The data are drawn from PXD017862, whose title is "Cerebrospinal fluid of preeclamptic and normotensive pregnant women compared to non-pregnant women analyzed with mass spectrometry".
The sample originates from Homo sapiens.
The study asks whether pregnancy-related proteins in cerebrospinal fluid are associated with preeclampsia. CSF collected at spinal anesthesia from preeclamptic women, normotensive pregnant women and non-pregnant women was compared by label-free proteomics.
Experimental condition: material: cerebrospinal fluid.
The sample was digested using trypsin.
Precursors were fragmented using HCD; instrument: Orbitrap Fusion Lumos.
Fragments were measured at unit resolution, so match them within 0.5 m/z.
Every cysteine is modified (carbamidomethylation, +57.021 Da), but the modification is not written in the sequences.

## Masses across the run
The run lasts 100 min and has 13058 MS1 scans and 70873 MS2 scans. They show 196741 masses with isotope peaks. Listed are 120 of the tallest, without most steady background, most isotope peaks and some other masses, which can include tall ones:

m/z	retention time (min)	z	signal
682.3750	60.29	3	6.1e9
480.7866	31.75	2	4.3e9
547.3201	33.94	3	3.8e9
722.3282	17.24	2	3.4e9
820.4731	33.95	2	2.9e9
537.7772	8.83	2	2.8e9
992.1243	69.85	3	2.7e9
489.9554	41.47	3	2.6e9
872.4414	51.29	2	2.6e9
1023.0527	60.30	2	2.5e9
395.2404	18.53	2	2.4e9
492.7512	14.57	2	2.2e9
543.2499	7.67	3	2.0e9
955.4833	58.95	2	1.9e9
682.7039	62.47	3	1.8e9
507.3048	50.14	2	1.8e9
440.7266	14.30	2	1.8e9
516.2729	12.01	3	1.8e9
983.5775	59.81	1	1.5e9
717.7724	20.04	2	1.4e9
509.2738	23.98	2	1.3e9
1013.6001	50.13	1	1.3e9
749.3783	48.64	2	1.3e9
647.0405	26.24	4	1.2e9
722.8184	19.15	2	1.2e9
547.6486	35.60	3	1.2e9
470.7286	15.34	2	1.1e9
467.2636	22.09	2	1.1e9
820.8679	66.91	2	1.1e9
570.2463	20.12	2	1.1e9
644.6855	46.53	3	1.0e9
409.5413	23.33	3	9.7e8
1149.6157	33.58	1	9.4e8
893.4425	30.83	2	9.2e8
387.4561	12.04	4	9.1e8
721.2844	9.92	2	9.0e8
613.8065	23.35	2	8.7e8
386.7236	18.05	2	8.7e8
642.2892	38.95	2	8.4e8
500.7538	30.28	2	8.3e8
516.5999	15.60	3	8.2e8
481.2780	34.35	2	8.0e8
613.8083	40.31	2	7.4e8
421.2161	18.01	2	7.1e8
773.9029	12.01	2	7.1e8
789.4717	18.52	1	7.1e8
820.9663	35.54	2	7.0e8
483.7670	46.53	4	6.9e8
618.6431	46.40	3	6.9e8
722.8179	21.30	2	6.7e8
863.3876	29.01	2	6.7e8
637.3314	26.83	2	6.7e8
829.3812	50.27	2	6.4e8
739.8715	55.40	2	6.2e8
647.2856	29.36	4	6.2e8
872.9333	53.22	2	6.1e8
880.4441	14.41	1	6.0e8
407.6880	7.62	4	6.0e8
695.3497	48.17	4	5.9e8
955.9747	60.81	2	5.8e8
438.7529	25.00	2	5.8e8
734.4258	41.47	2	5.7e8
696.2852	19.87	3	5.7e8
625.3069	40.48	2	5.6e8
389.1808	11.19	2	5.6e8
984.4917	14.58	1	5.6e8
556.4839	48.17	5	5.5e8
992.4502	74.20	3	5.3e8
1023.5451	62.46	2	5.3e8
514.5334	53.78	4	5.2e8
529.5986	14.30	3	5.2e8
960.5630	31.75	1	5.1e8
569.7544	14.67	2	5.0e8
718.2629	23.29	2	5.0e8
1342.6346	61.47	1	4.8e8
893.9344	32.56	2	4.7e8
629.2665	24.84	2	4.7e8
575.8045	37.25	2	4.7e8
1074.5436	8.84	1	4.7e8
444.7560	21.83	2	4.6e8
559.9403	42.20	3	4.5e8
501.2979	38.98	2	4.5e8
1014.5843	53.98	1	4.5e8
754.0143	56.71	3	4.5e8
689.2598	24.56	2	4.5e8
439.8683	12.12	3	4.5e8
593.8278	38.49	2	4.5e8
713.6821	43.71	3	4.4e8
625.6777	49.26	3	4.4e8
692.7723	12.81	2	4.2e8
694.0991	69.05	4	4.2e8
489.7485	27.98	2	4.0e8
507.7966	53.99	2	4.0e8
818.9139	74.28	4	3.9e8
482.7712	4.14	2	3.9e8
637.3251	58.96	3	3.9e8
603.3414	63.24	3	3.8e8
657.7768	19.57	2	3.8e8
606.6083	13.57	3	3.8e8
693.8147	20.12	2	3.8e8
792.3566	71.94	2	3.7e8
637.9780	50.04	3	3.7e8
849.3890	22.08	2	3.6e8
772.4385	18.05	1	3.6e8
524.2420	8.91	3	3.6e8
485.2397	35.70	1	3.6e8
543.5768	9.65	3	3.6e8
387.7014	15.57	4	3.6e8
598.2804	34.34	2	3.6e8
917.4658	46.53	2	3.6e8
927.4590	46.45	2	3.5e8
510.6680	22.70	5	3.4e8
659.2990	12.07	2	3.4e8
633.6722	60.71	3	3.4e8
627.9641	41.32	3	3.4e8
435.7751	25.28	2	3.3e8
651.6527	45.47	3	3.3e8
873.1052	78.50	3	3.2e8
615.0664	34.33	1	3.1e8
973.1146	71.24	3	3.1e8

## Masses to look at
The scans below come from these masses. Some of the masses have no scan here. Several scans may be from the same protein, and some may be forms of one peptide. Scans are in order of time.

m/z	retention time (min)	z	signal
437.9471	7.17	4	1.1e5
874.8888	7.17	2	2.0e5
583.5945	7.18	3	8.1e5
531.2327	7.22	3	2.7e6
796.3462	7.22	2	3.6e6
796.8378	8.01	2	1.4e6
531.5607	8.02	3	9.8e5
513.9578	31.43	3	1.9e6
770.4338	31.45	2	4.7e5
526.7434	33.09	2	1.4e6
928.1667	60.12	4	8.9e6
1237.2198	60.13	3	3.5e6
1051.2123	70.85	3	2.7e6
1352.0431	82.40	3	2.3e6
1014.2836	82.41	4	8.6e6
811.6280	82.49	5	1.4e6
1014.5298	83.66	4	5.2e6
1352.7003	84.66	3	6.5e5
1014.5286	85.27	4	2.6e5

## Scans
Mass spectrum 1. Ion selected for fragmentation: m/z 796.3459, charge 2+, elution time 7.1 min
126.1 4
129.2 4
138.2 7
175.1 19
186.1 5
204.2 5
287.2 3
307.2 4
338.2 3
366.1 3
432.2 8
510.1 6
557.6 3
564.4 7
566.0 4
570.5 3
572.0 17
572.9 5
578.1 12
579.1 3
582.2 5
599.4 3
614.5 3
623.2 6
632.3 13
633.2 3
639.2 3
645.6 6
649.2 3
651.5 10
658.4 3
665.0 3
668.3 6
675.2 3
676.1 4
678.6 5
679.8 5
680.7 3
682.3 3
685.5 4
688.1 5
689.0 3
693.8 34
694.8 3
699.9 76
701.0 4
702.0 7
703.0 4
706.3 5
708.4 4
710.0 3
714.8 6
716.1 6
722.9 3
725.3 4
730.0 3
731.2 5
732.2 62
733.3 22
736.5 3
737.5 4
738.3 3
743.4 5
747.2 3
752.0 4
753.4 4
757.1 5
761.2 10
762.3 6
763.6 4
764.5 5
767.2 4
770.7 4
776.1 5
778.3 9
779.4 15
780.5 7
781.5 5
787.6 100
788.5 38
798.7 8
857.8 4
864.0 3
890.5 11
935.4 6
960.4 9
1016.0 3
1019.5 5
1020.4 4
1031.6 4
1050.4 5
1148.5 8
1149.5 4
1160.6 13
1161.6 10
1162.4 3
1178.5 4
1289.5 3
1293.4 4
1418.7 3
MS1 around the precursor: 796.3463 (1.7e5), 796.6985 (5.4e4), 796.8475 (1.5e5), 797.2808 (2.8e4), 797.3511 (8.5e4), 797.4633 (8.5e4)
Ion assignments:
- 175.1: y1
- 287.2: y2-NH3
- 432.2: y3
- 632.3: y5
- 633.2: y5 isotope
- 732.2: y12 2+
- 743.4: y6-H2O
- 761.2: y6
- 762.3: y6 isotope
- 787.6: parent-H2O 2+
- 890.5: y7
- 960.4: b8
- 1148.5: y9
- 1149.5: y9 isotope
- 1160.6: b10
- 1161.6: b10 isotope
Interpretation: ESAREEEEAEQER (99%)
From: Neurosecretory protein VGF (VGF, O15240)

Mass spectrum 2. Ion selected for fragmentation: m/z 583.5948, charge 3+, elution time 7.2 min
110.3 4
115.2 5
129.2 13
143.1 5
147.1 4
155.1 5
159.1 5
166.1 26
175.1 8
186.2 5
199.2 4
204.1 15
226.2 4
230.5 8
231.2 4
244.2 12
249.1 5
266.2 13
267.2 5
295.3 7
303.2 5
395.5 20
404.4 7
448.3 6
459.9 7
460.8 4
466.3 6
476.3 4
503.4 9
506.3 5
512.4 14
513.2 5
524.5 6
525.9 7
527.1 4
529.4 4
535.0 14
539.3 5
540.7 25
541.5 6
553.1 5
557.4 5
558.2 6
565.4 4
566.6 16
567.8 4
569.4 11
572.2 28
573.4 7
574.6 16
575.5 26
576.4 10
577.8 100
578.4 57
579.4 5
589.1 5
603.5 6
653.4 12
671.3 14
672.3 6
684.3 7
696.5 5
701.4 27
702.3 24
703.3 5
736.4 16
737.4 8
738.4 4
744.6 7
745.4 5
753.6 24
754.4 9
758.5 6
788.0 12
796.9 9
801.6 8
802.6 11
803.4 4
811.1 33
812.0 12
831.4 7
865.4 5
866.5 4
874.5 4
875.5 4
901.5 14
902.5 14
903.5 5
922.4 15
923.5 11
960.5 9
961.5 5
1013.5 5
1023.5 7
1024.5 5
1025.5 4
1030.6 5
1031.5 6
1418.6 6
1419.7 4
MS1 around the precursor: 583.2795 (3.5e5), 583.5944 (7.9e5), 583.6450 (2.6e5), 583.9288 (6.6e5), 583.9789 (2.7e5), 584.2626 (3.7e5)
Ion assignments:
- 166.1: y2 2+
- 175.1: y1
- 230.5: y3 2+
- 395.5: y6 2+
- 459.9: y7 2+
- 524.5: y8 2+
- 540.7: y13 3+
- 577.8: parent-H2O 3+
- 653.4: y10 2+
- 684.3: b6-H2O
- 788.0: b13 2+
- 831.4: b7
- 960.5: b8
- 961.5: b8 isotope
- 1031.5: b9
- 1418.6: b12
- 1419.7: b12 isotope
Interpretation: ESAREEEEAEQ(+0.98)ERR (95%)
From: Neurosecretory protein VGF (VGF, O15240)

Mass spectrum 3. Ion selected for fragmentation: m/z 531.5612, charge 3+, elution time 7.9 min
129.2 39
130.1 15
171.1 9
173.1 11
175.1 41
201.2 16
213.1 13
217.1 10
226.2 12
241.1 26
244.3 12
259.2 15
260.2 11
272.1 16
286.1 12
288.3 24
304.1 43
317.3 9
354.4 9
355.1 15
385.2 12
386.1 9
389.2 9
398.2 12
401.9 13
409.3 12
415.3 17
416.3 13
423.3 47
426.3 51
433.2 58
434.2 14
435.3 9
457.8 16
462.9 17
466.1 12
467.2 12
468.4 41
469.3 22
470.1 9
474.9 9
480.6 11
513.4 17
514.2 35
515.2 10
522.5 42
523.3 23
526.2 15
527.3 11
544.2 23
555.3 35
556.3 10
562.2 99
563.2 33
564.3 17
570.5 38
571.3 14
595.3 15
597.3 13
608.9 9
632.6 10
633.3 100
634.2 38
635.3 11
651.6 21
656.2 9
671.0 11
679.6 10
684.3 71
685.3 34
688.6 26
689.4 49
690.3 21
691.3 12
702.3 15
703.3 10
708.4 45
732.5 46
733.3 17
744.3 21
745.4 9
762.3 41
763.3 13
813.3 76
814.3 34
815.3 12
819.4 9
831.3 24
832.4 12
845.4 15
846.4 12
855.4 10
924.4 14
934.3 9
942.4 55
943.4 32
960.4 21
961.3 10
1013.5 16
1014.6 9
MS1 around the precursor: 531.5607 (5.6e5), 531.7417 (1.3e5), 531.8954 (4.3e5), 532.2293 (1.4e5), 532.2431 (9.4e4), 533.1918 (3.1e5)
Against scan 1, the neutral mass is about 0.98 Da heavier. The peaks in common include scan 1's b8, y1 and y12 2+.
Ion assignments:
- 175.1: y1
- 217.1: b2 or y3 2+
- 286.1: y2-H2O
- 304.1: y2
- 433.2: y3
- 434.2: y3 isotope
- 480.6: b8 2+
- 544.2: y4-H2O
- 555.3: b5-H2O
- 556.3: b5-H2O isotope
- 562.2: y4
- 563.2: y4 isotope
- 633.3: y5
- 634.2: y5 isotope
- 702.3: b6
- 732.5: y12 2+
- 762.3: y6
- 763.3: y6 isotope
- 831.3: b7
- 832.4: b7 isotope
- 960.4: b8
- 961.3: b8 isotope
Interpretation: ESAREEEEAEQ(+0.98)ER (99%)
From: Neurosecretory protein VGF (VGF, O15240)

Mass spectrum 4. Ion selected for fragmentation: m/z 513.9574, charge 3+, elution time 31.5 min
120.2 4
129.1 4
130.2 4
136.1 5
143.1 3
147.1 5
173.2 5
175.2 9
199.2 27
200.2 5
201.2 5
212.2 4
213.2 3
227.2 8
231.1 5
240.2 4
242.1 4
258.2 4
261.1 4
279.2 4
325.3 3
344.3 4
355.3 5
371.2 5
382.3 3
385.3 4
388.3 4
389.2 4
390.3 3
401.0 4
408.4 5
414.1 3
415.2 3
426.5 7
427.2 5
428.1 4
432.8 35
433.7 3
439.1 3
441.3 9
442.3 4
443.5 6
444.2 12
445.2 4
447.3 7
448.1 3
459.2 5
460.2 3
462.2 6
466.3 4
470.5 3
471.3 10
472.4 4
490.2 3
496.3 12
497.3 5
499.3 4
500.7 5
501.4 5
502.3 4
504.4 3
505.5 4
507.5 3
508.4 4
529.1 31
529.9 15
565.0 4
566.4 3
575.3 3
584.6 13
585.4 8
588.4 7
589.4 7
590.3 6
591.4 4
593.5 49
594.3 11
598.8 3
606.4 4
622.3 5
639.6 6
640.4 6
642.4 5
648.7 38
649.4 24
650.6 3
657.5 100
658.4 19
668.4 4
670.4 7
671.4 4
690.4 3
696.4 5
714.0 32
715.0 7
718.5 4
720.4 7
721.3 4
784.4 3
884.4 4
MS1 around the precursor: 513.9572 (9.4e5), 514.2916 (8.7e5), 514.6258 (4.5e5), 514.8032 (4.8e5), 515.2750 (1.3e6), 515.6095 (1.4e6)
Ion assignments:
- 175.2: y1
- 199.2: a2
- 227.2: b2
- 355.3: b3
- 388.3: y3
- 441.3: y4-H2O
- 444.2: y8 2+
- 459.2: y4
- 529.1: y10 2+
- 584.6: y11-H2O 2+
- 588.4: y5
- 593.5: y11 2+
- 648.7: y12-H2O 2+
- 657.5: y12 2+
- 714.0: y13 2+
Interpretation: LLQQGLAQ(+0.98)VEAGRR (85%)
From: Neurosecretory protein VGF (VGF, O15240)

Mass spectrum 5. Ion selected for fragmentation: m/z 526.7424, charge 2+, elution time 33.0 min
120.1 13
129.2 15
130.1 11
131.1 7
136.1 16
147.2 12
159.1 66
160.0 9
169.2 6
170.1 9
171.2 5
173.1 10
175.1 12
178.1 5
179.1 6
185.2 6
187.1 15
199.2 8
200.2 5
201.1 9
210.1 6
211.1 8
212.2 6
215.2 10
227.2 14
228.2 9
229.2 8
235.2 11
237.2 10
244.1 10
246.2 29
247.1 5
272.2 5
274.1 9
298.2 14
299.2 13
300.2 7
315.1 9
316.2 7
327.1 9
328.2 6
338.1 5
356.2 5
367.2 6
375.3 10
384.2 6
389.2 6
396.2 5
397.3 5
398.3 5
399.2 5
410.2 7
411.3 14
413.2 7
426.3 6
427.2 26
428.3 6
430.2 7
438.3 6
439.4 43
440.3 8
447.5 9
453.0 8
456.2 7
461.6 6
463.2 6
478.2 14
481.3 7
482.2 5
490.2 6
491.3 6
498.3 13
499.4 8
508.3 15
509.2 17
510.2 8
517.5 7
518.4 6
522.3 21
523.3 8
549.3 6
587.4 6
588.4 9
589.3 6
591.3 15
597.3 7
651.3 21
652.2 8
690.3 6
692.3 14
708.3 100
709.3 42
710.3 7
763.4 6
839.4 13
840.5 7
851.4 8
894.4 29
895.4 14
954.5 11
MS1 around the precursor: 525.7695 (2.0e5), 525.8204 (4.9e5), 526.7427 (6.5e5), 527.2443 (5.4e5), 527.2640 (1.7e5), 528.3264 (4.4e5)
Ion assignments:
- 120.1: imm F
- 175.1: y1
- 246.2: y2
- 327.1: b3-H2O
- 375.3: y3
- 384.2: b4-H2O
- 522.3: y4
- 523.3: y4 isotope
- 651.3: y5
- 652.2: y5 isotope
- 690.3: y6-H2O
- 708.3: y6
- 709.3: y6 isotope
- 894.4: y7
- 895.4: y7 isotope
Interpretation: ASWGEFQ(+0.98)AR (98%)
From: Neurosecretory protein VGF (VGF, O15240)

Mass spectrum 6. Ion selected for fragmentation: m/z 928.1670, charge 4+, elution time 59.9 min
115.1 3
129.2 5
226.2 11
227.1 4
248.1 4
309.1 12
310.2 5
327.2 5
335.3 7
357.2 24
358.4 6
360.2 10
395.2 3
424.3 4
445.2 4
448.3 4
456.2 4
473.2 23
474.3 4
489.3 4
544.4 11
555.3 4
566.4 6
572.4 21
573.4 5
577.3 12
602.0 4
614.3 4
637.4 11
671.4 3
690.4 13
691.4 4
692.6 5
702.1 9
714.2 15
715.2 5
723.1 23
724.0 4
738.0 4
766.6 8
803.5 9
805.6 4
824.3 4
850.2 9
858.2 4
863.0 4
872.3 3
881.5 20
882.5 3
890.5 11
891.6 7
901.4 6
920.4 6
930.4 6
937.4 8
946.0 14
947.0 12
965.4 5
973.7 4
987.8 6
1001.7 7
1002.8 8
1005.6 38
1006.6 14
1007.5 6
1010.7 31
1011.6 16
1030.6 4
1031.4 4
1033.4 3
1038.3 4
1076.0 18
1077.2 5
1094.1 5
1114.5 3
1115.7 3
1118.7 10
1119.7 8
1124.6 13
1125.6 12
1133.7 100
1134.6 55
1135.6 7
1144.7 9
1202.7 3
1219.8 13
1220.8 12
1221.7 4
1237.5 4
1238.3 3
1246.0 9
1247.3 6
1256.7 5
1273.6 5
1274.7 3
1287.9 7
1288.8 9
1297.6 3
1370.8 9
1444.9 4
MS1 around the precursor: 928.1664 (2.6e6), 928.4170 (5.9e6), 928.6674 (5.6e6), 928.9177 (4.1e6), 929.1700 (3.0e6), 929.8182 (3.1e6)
Ion assignments:
- 248.1: y2
- 335.3: y3
- 448.3: y4
- 544.4: b10 2+
- 577.3: y5
- 614.3: b5
- 637.4: b12 2+
- 671.4: b6
- 690.4: y6
- 691.4: y6 isotope
- 702.1: b13 2+
- 723.1: y13 2+
- 803.5: y7
- 881.5: b16 2+
- 890.5: y8
- 891.6: y8 isotope
- 946.0: b17 2+
- 1005.6: y9
- 1006.6: y9 isotope
- 1010.7: b18 2+
- 1030.6: b9
- 1076.0: b19 2+
- 1118.7: y10
- 1119.7: y10 isotope
- 1124.6: b20-H2O 2+
- 1133.7: b20 2+
- 1144.7: b11
- 1202.7: y11-NH3
- 1219.8: y11
- 1220.8: y11 isotope
- 1246.0: b22 2+
- 1273.6: b12
- 1274.7: b12 isotope
- 1444.9: y13
Interpretation: RKEAEGTEEGGEEEDDEEMDPQTIDSLIELSTK (99%)
From: Neurosecretory protein VGF (VGF, O15240)

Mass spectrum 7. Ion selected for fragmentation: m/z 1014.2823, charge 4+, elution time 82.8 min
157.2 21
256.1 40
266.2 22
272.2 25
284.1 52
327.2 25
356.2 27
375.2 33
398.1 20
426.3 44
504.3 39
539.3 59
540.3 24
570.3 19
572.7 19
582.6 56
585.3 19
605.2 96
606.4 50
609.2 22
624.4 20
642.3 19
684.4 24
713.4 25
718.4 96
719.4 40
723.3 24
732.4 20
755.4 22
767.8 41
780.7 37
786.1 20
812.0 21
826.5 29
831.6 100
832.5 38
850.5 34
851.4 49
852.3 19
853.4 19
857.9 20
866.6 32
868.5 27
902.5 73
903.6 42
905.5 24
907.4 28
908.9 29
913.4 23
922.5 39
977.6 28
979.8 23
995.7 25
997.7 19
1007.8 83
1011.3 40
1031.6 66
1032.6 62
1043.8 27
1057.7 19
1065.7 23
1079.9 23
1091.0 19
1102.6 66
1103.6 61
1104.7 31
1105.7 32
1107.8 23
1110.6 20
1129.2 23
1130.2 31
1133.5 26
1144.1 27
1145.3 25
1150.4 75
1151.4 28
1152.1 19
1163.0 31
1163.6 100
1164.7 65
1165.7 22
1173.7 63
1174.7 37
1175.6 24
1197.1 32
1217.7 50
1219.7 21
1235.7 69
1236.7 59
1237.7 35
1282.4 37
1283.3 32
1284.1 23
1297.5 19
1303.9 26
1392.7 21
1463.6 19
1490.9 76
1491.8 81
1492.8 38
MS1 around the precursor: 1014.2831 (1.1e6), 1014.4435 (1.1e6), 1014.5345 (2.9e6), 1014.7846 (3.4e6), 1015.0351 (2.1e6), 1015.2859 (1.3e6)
Ion assignments:
- 256.1: b3 or y2-H2O
- 327.2: b4
- 375.2: y3
- 426.3: b5
- 504.3: y4
- 539.3: b6
- 540.3: b6 isotope
- 605.2: y5
- 606.4: y5 isotope
- 624.4: a7
- 718.4: y6
- 719.4: y6 isotope
- 831.6: y7
- 832.5: y7 isotope
- 851.4: b9
- 852.3: b9 isotope
- 902.5: y8
- 903.6: y8 isotope
- 1031.6: y9
- 1102.6: y10
- 1150.4: y22 2+
- 1173.7: y11
- 1174.7: y11 isotope
- 1235.7: b12
- 1236.7: b12 isotope
- 1490.9: b15
- 1491.8: b15 isotope
Interpretation: ALAAVLLQALDRPASPPAPSGSQQGPEEEAAEALLTETVR (99%)
From: Neurosecretory protein VGF (VGF, O15240)

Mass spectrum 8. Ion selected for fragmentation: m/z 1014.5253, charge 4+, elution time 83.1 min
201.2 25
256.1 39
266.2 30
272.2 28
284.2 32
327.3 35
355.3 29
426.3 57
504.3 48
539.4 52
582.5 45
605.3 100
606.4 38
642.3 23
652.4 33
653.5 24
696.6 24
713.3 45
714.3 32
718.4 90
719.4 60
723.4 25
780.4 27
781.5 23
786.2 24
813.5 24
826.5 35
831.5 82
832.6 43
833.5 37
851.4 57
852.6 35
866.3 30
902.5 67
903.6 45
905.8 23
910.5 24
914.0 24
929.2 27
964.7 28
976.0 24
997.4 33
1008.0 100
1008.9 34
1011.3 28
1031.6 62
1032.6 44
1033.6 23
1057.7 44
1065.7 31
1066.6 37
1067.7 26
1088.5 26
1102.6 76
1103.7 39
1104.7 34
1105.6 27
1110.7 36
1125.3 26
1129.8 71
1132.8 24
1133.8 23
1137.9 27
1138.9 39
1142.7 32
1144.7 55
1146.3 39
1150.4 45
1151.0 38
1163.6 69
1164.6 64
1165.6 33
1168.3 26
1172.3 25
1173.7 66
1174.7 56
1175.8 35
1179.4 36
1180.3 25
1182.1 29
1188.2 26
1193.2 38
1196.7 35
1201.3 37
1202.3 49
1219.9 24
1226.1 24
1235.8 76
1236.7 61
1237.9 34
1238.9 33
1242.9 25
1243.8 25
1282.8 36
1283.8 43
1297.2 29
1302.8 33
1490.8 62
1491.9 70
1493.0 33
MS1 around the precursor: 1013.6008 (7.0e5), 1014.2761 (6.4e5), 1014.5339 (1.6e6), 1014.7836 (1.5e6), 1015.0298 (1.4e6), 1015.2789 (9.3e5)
Relative to scan 7, the neutral mass is about 0.97 Da heavier. Shared peaks include that scan's y5, y6, y7, y8, y9, y10, y11 and y22 2+.
Ion assignments:
- 256.1: b3 or y2-H2O
- 426.3: b5
- 504.3: y4
- 539.4: b6
- 605.3: y5
- 606.4: y5 isotope
- 652.4: b7
- 718.4: y6
- 780.4: b8
- 813.5: y7-H2O
- 831.5: y7
- 832.6: y7 isotope
- 902.5: y8
- 903.6: y8 isotope
- 964.7: b10
- 1031.6: y9
- 1032.6: y9 isotope
- 1102.6: y10
- 1103.7: y10 isotope
- 1150.4: y22 2+
- 1173.7: y11
- 1174.7: y11 isotope
- 1243.8: y36 3+
- 1282.8: y25 2+
- 1302.8: y12
- 1491.9: b15
- 1493.0: b15 isotope
Interpretation: ALAAVLLQALDR(+0.98)PASPPAPSGSQQGPEEEAAEALLTETVR (55%); ALAAVLLQALDRPASPPAPSGSQQ(+0.98)GPEEEAAEALLTETVR (10%); ALAAVLLQALDRPASPPAPSGSQ(+0.98)QGPEEEAAEALLTETVR (10%); ALAAVLLQALDRPASPPAPSGSQQGPEEEAAEALLTETVR at M+1 (10%)
From: Neurosecretory protein VGF (VGF, O15240)

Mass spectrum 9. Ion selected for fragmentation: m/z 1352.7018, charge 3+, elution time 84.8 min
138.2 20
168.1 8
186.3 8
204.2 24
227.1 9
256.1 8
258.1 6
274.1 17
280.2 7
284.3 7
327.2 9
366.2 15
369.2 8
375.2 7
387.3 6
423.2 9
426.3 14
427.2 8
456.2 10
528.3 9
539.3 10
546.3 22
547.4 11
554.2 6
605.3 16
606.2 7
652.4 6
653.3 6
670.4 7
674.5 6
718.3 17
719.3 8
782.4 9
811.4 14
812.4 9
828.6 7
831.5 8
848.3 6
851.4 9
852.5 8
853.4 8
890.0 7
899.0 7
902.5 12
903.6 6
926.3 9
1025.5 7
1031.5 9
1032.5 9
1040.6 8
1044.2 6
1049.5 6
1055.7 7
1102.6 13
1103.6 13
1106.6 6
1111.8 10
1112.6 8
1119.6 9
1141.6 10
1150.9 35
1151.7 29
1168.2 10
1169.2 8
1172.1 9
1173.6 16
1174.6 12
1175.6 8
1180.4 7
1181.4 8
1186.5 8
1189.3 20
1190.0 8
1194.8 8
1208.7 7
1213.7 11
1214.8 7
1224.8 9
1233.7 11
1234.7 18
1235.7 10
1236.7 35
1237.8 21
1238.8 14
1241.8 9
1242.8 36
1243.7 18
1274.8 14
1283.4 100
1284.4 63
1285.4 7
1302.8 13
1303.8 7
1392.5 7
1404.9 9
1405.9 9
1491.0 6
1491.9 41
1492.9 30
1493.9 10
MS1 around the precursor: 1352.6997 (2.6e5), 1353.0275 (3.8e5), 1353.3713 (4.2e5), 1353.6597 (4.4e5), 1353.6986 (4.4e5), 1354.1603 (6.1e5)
Ion assignments:
- 274.1: y2
- 327.2: b4
- 375.2: y3
- 426.3: b5
- 539.3: b6
- 605.3: y5
- 606.2: y5 isotope
- 652.4: b7
- 718.3: y6
- 719.3: y6 isotope
- 831.5: y7
- 902.5: y8
- 903.6: y8 isotope
- 1031.5: y9
- 1049.5: y20-H2O 2+
- 1102.6: y10
- 1141.6: y22-H2O 2+
- 1150.9: y22 2+
- 1173.6: y11
- 1174.6: y11 isotope
- 1186.5: y23 2+
- 1208.7: a12
- 1234.7: y24 2+
- 1236.7: b12
- 1237.8: b12 isotope
- 1283.4: y25 2+
- 1302.8: y12
- 1303.8: y12 isotope
- 1404.9: b14
- 1405.9: b14 isotope
- 1491.9: b15
- 1492.9: b15 isotope
Interpretation: ALAAVLLQ(+0.98)ALDRPASPPAPSGSQQ(+0.98)GPEEEAAEALLTETVR (35%); ALAAVLLQALDRPASPPAPSGSQQ(+0.98)GPEEEAAEALLTETVR at M+1 (25%); ALAAVLLQ(+0.98)ALDRPASPPAPSGSQ(+0.98)QGPEEEAAEALLTETVR (25%); ALAAVLLQALDRPASPPAPSGSQ(+0.98)QGPEEEAAEALLTETVR at M+1 (10%)
From: Neurosecretory protein VGF (VGF, O15240)

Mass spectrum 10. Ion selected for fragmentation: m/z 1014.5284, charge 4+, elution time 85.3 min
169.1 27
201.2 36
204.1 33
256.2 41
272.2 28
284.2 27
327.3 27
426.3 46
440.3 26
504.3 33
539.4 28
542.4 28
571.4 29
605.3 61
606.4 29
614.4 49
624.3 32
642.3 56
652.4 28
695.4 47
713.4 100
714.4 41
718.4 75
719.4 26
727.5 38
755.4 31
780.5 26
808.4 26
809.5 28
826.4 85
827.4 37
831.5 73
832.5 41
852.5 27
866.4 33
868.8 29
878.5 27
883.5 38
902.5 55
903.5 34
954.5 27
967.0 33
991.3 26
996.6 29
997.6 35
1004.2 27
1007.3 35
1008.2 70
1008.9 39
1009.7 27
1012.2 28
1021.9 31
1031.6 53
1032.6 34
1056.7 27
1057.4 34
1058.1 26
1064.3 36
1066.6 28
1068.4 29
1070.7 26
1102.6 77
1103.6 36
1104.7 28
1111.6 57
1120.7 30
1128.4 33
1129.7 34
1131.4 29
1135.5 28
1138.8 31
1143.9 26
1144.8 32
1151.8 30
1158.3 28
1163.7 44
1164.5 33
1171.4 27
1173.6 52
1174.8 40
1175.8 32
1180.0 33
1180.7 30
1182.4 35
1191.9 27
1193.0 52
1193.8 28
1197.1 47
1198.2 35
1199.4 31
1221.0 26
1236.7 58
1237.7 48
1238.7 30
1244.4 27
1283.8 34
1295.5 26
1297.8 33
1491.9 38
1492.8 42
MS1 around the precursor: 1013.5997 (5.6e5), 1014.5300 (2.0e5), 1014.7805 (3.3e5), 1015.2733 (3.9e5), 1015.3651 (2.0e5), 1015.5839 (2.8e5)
Relative to scan 7, this peptide measures about 0.98 Da heavier. The peaks in common include scan 7's y4, y5, y6, y7, y8, y9, y10 and y11.
Ion assignments:
- 256.2: b3
- 327.3: b4
- 426.3: b5
- 504.3: y4
- 539.4: b6
- 605.3: y5
- 606.4: y5 isotope
- 652.4: b7
- 718.4: y6
- 719.4: y6 isotope
- 831.5: y7
- 832.5: y7 isotope
- 852.5: b9
- 902.5: y8
- 903.5: y8 isotope
- 1031.6: y9
- 1032.6: y9 isotope
- 1058.1: y20 2+
- 1102.6: y10
- 1103.6: y10 isotope
- 1135.5: y33 3+
- 1171.4: b24 2+
- 1173.6: y11
- 1174.8: y11 isotope
- 1236.7: b12
- 1237.7: b12 isotope
- 1491.9: b15
- 1492.8: b15 isotope
Interpretation: ALAAVLLQ(+0.98)ALDRPASPPAPSGSQQGPEEEAAEALLTETVR (50%); ALAAVLLQALDR(+0.98)PASPPAPSGSQQGPEEEAAEALLTETVR (15%); ALAAVLLQALDRPASPPAPSGSQQ(+0.98)GPEEEAAEALLTETVR (10%); ALAAVLLQALDRPASPPAPSGSQ(+0.98)QGPEEEAAEALLTETVR (10%)
From: Neurosecretory protein VGF (VGF, O15240), if the peptide is right

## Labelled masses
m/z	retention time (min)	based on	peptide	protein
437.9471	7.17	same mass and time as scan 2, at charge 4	ESAREEEEAEQ(+0.98)ERR	VGF
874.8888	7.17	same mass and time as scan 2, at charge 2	ESAREEEEAEQ(+0.98)ERR	VGF
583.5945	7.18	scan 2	ESAREEEEAEQ(+0.98)ERR	VGF
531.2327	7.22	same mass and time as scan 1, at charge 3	ESAREEEEAEQER	VGF
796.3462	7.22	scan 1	ESAREEEEAEQER	VGF
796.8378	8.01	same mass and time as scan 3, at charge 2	ESAREEEEAEQ(+0.98)ER	VGF
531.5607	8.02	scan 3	ESAREEEEAEQ(+0.98)ER	VGF
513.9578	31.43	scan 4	LLQQGLAQ(+0.98)VEAGRR	VGF
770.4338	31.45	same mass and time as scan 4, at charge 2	LLQQGLAQ(+0.98)VEAGRR	VGF
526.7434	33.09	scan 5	ASWGEFQ(+0.98)AR	VGF
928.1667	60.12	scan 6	RKEAEGTEEGGEEEDDEEMDPQTIDSLIELSTK	VGF
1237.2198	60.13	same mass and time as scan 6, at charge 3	RKEAEGTEEGGEEEDDEEMDPQTIDSLIELSTK	VGF
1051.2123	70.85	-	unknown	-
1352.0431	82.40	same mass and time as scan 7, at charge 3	ALAAVLLQALDRPASPPAPSGSQQGPEEEAAEALLTETVR	VGF
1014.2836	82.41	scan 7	ALAAVLLQALDRPASPPAPSGSQQGPEEEAAEALLTETVR	VGF
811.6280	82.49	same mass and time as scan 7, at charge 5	ALAAVLLQALDRPASPPAPSGSQQGPEEEAAEALLTETVR	VGF
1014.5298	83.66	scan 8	ALAAVLLQALDR(+0.98)PASPPAPSGSQQGPEEEAAEALLTETVR (modification uncertain)	VGF
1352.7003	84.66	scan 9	ALAAVLLQ(+0.98)ALDRPASPPAPSGSQQ(+0.98)GPEEEAAEALLTETVR (modification uncertain)	VGF
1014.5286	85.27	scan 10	ALAAVLLQ(+0.98)ALDRPASPPAPSGSQQGPEEEAAEALLTETVR (uncertain)	VGF, if the peptide is right

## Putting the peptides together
- Scans 1, 2, 3, 4, 5, 6, 7, 8 and 9: 6 peptides of Neurosecretory protein VGF (VGF, O15240). These scans cover residues 81-120, 208-216, 296-309, 359-372 and 429-461 of its 615 residues. Scan 10 may belong here too.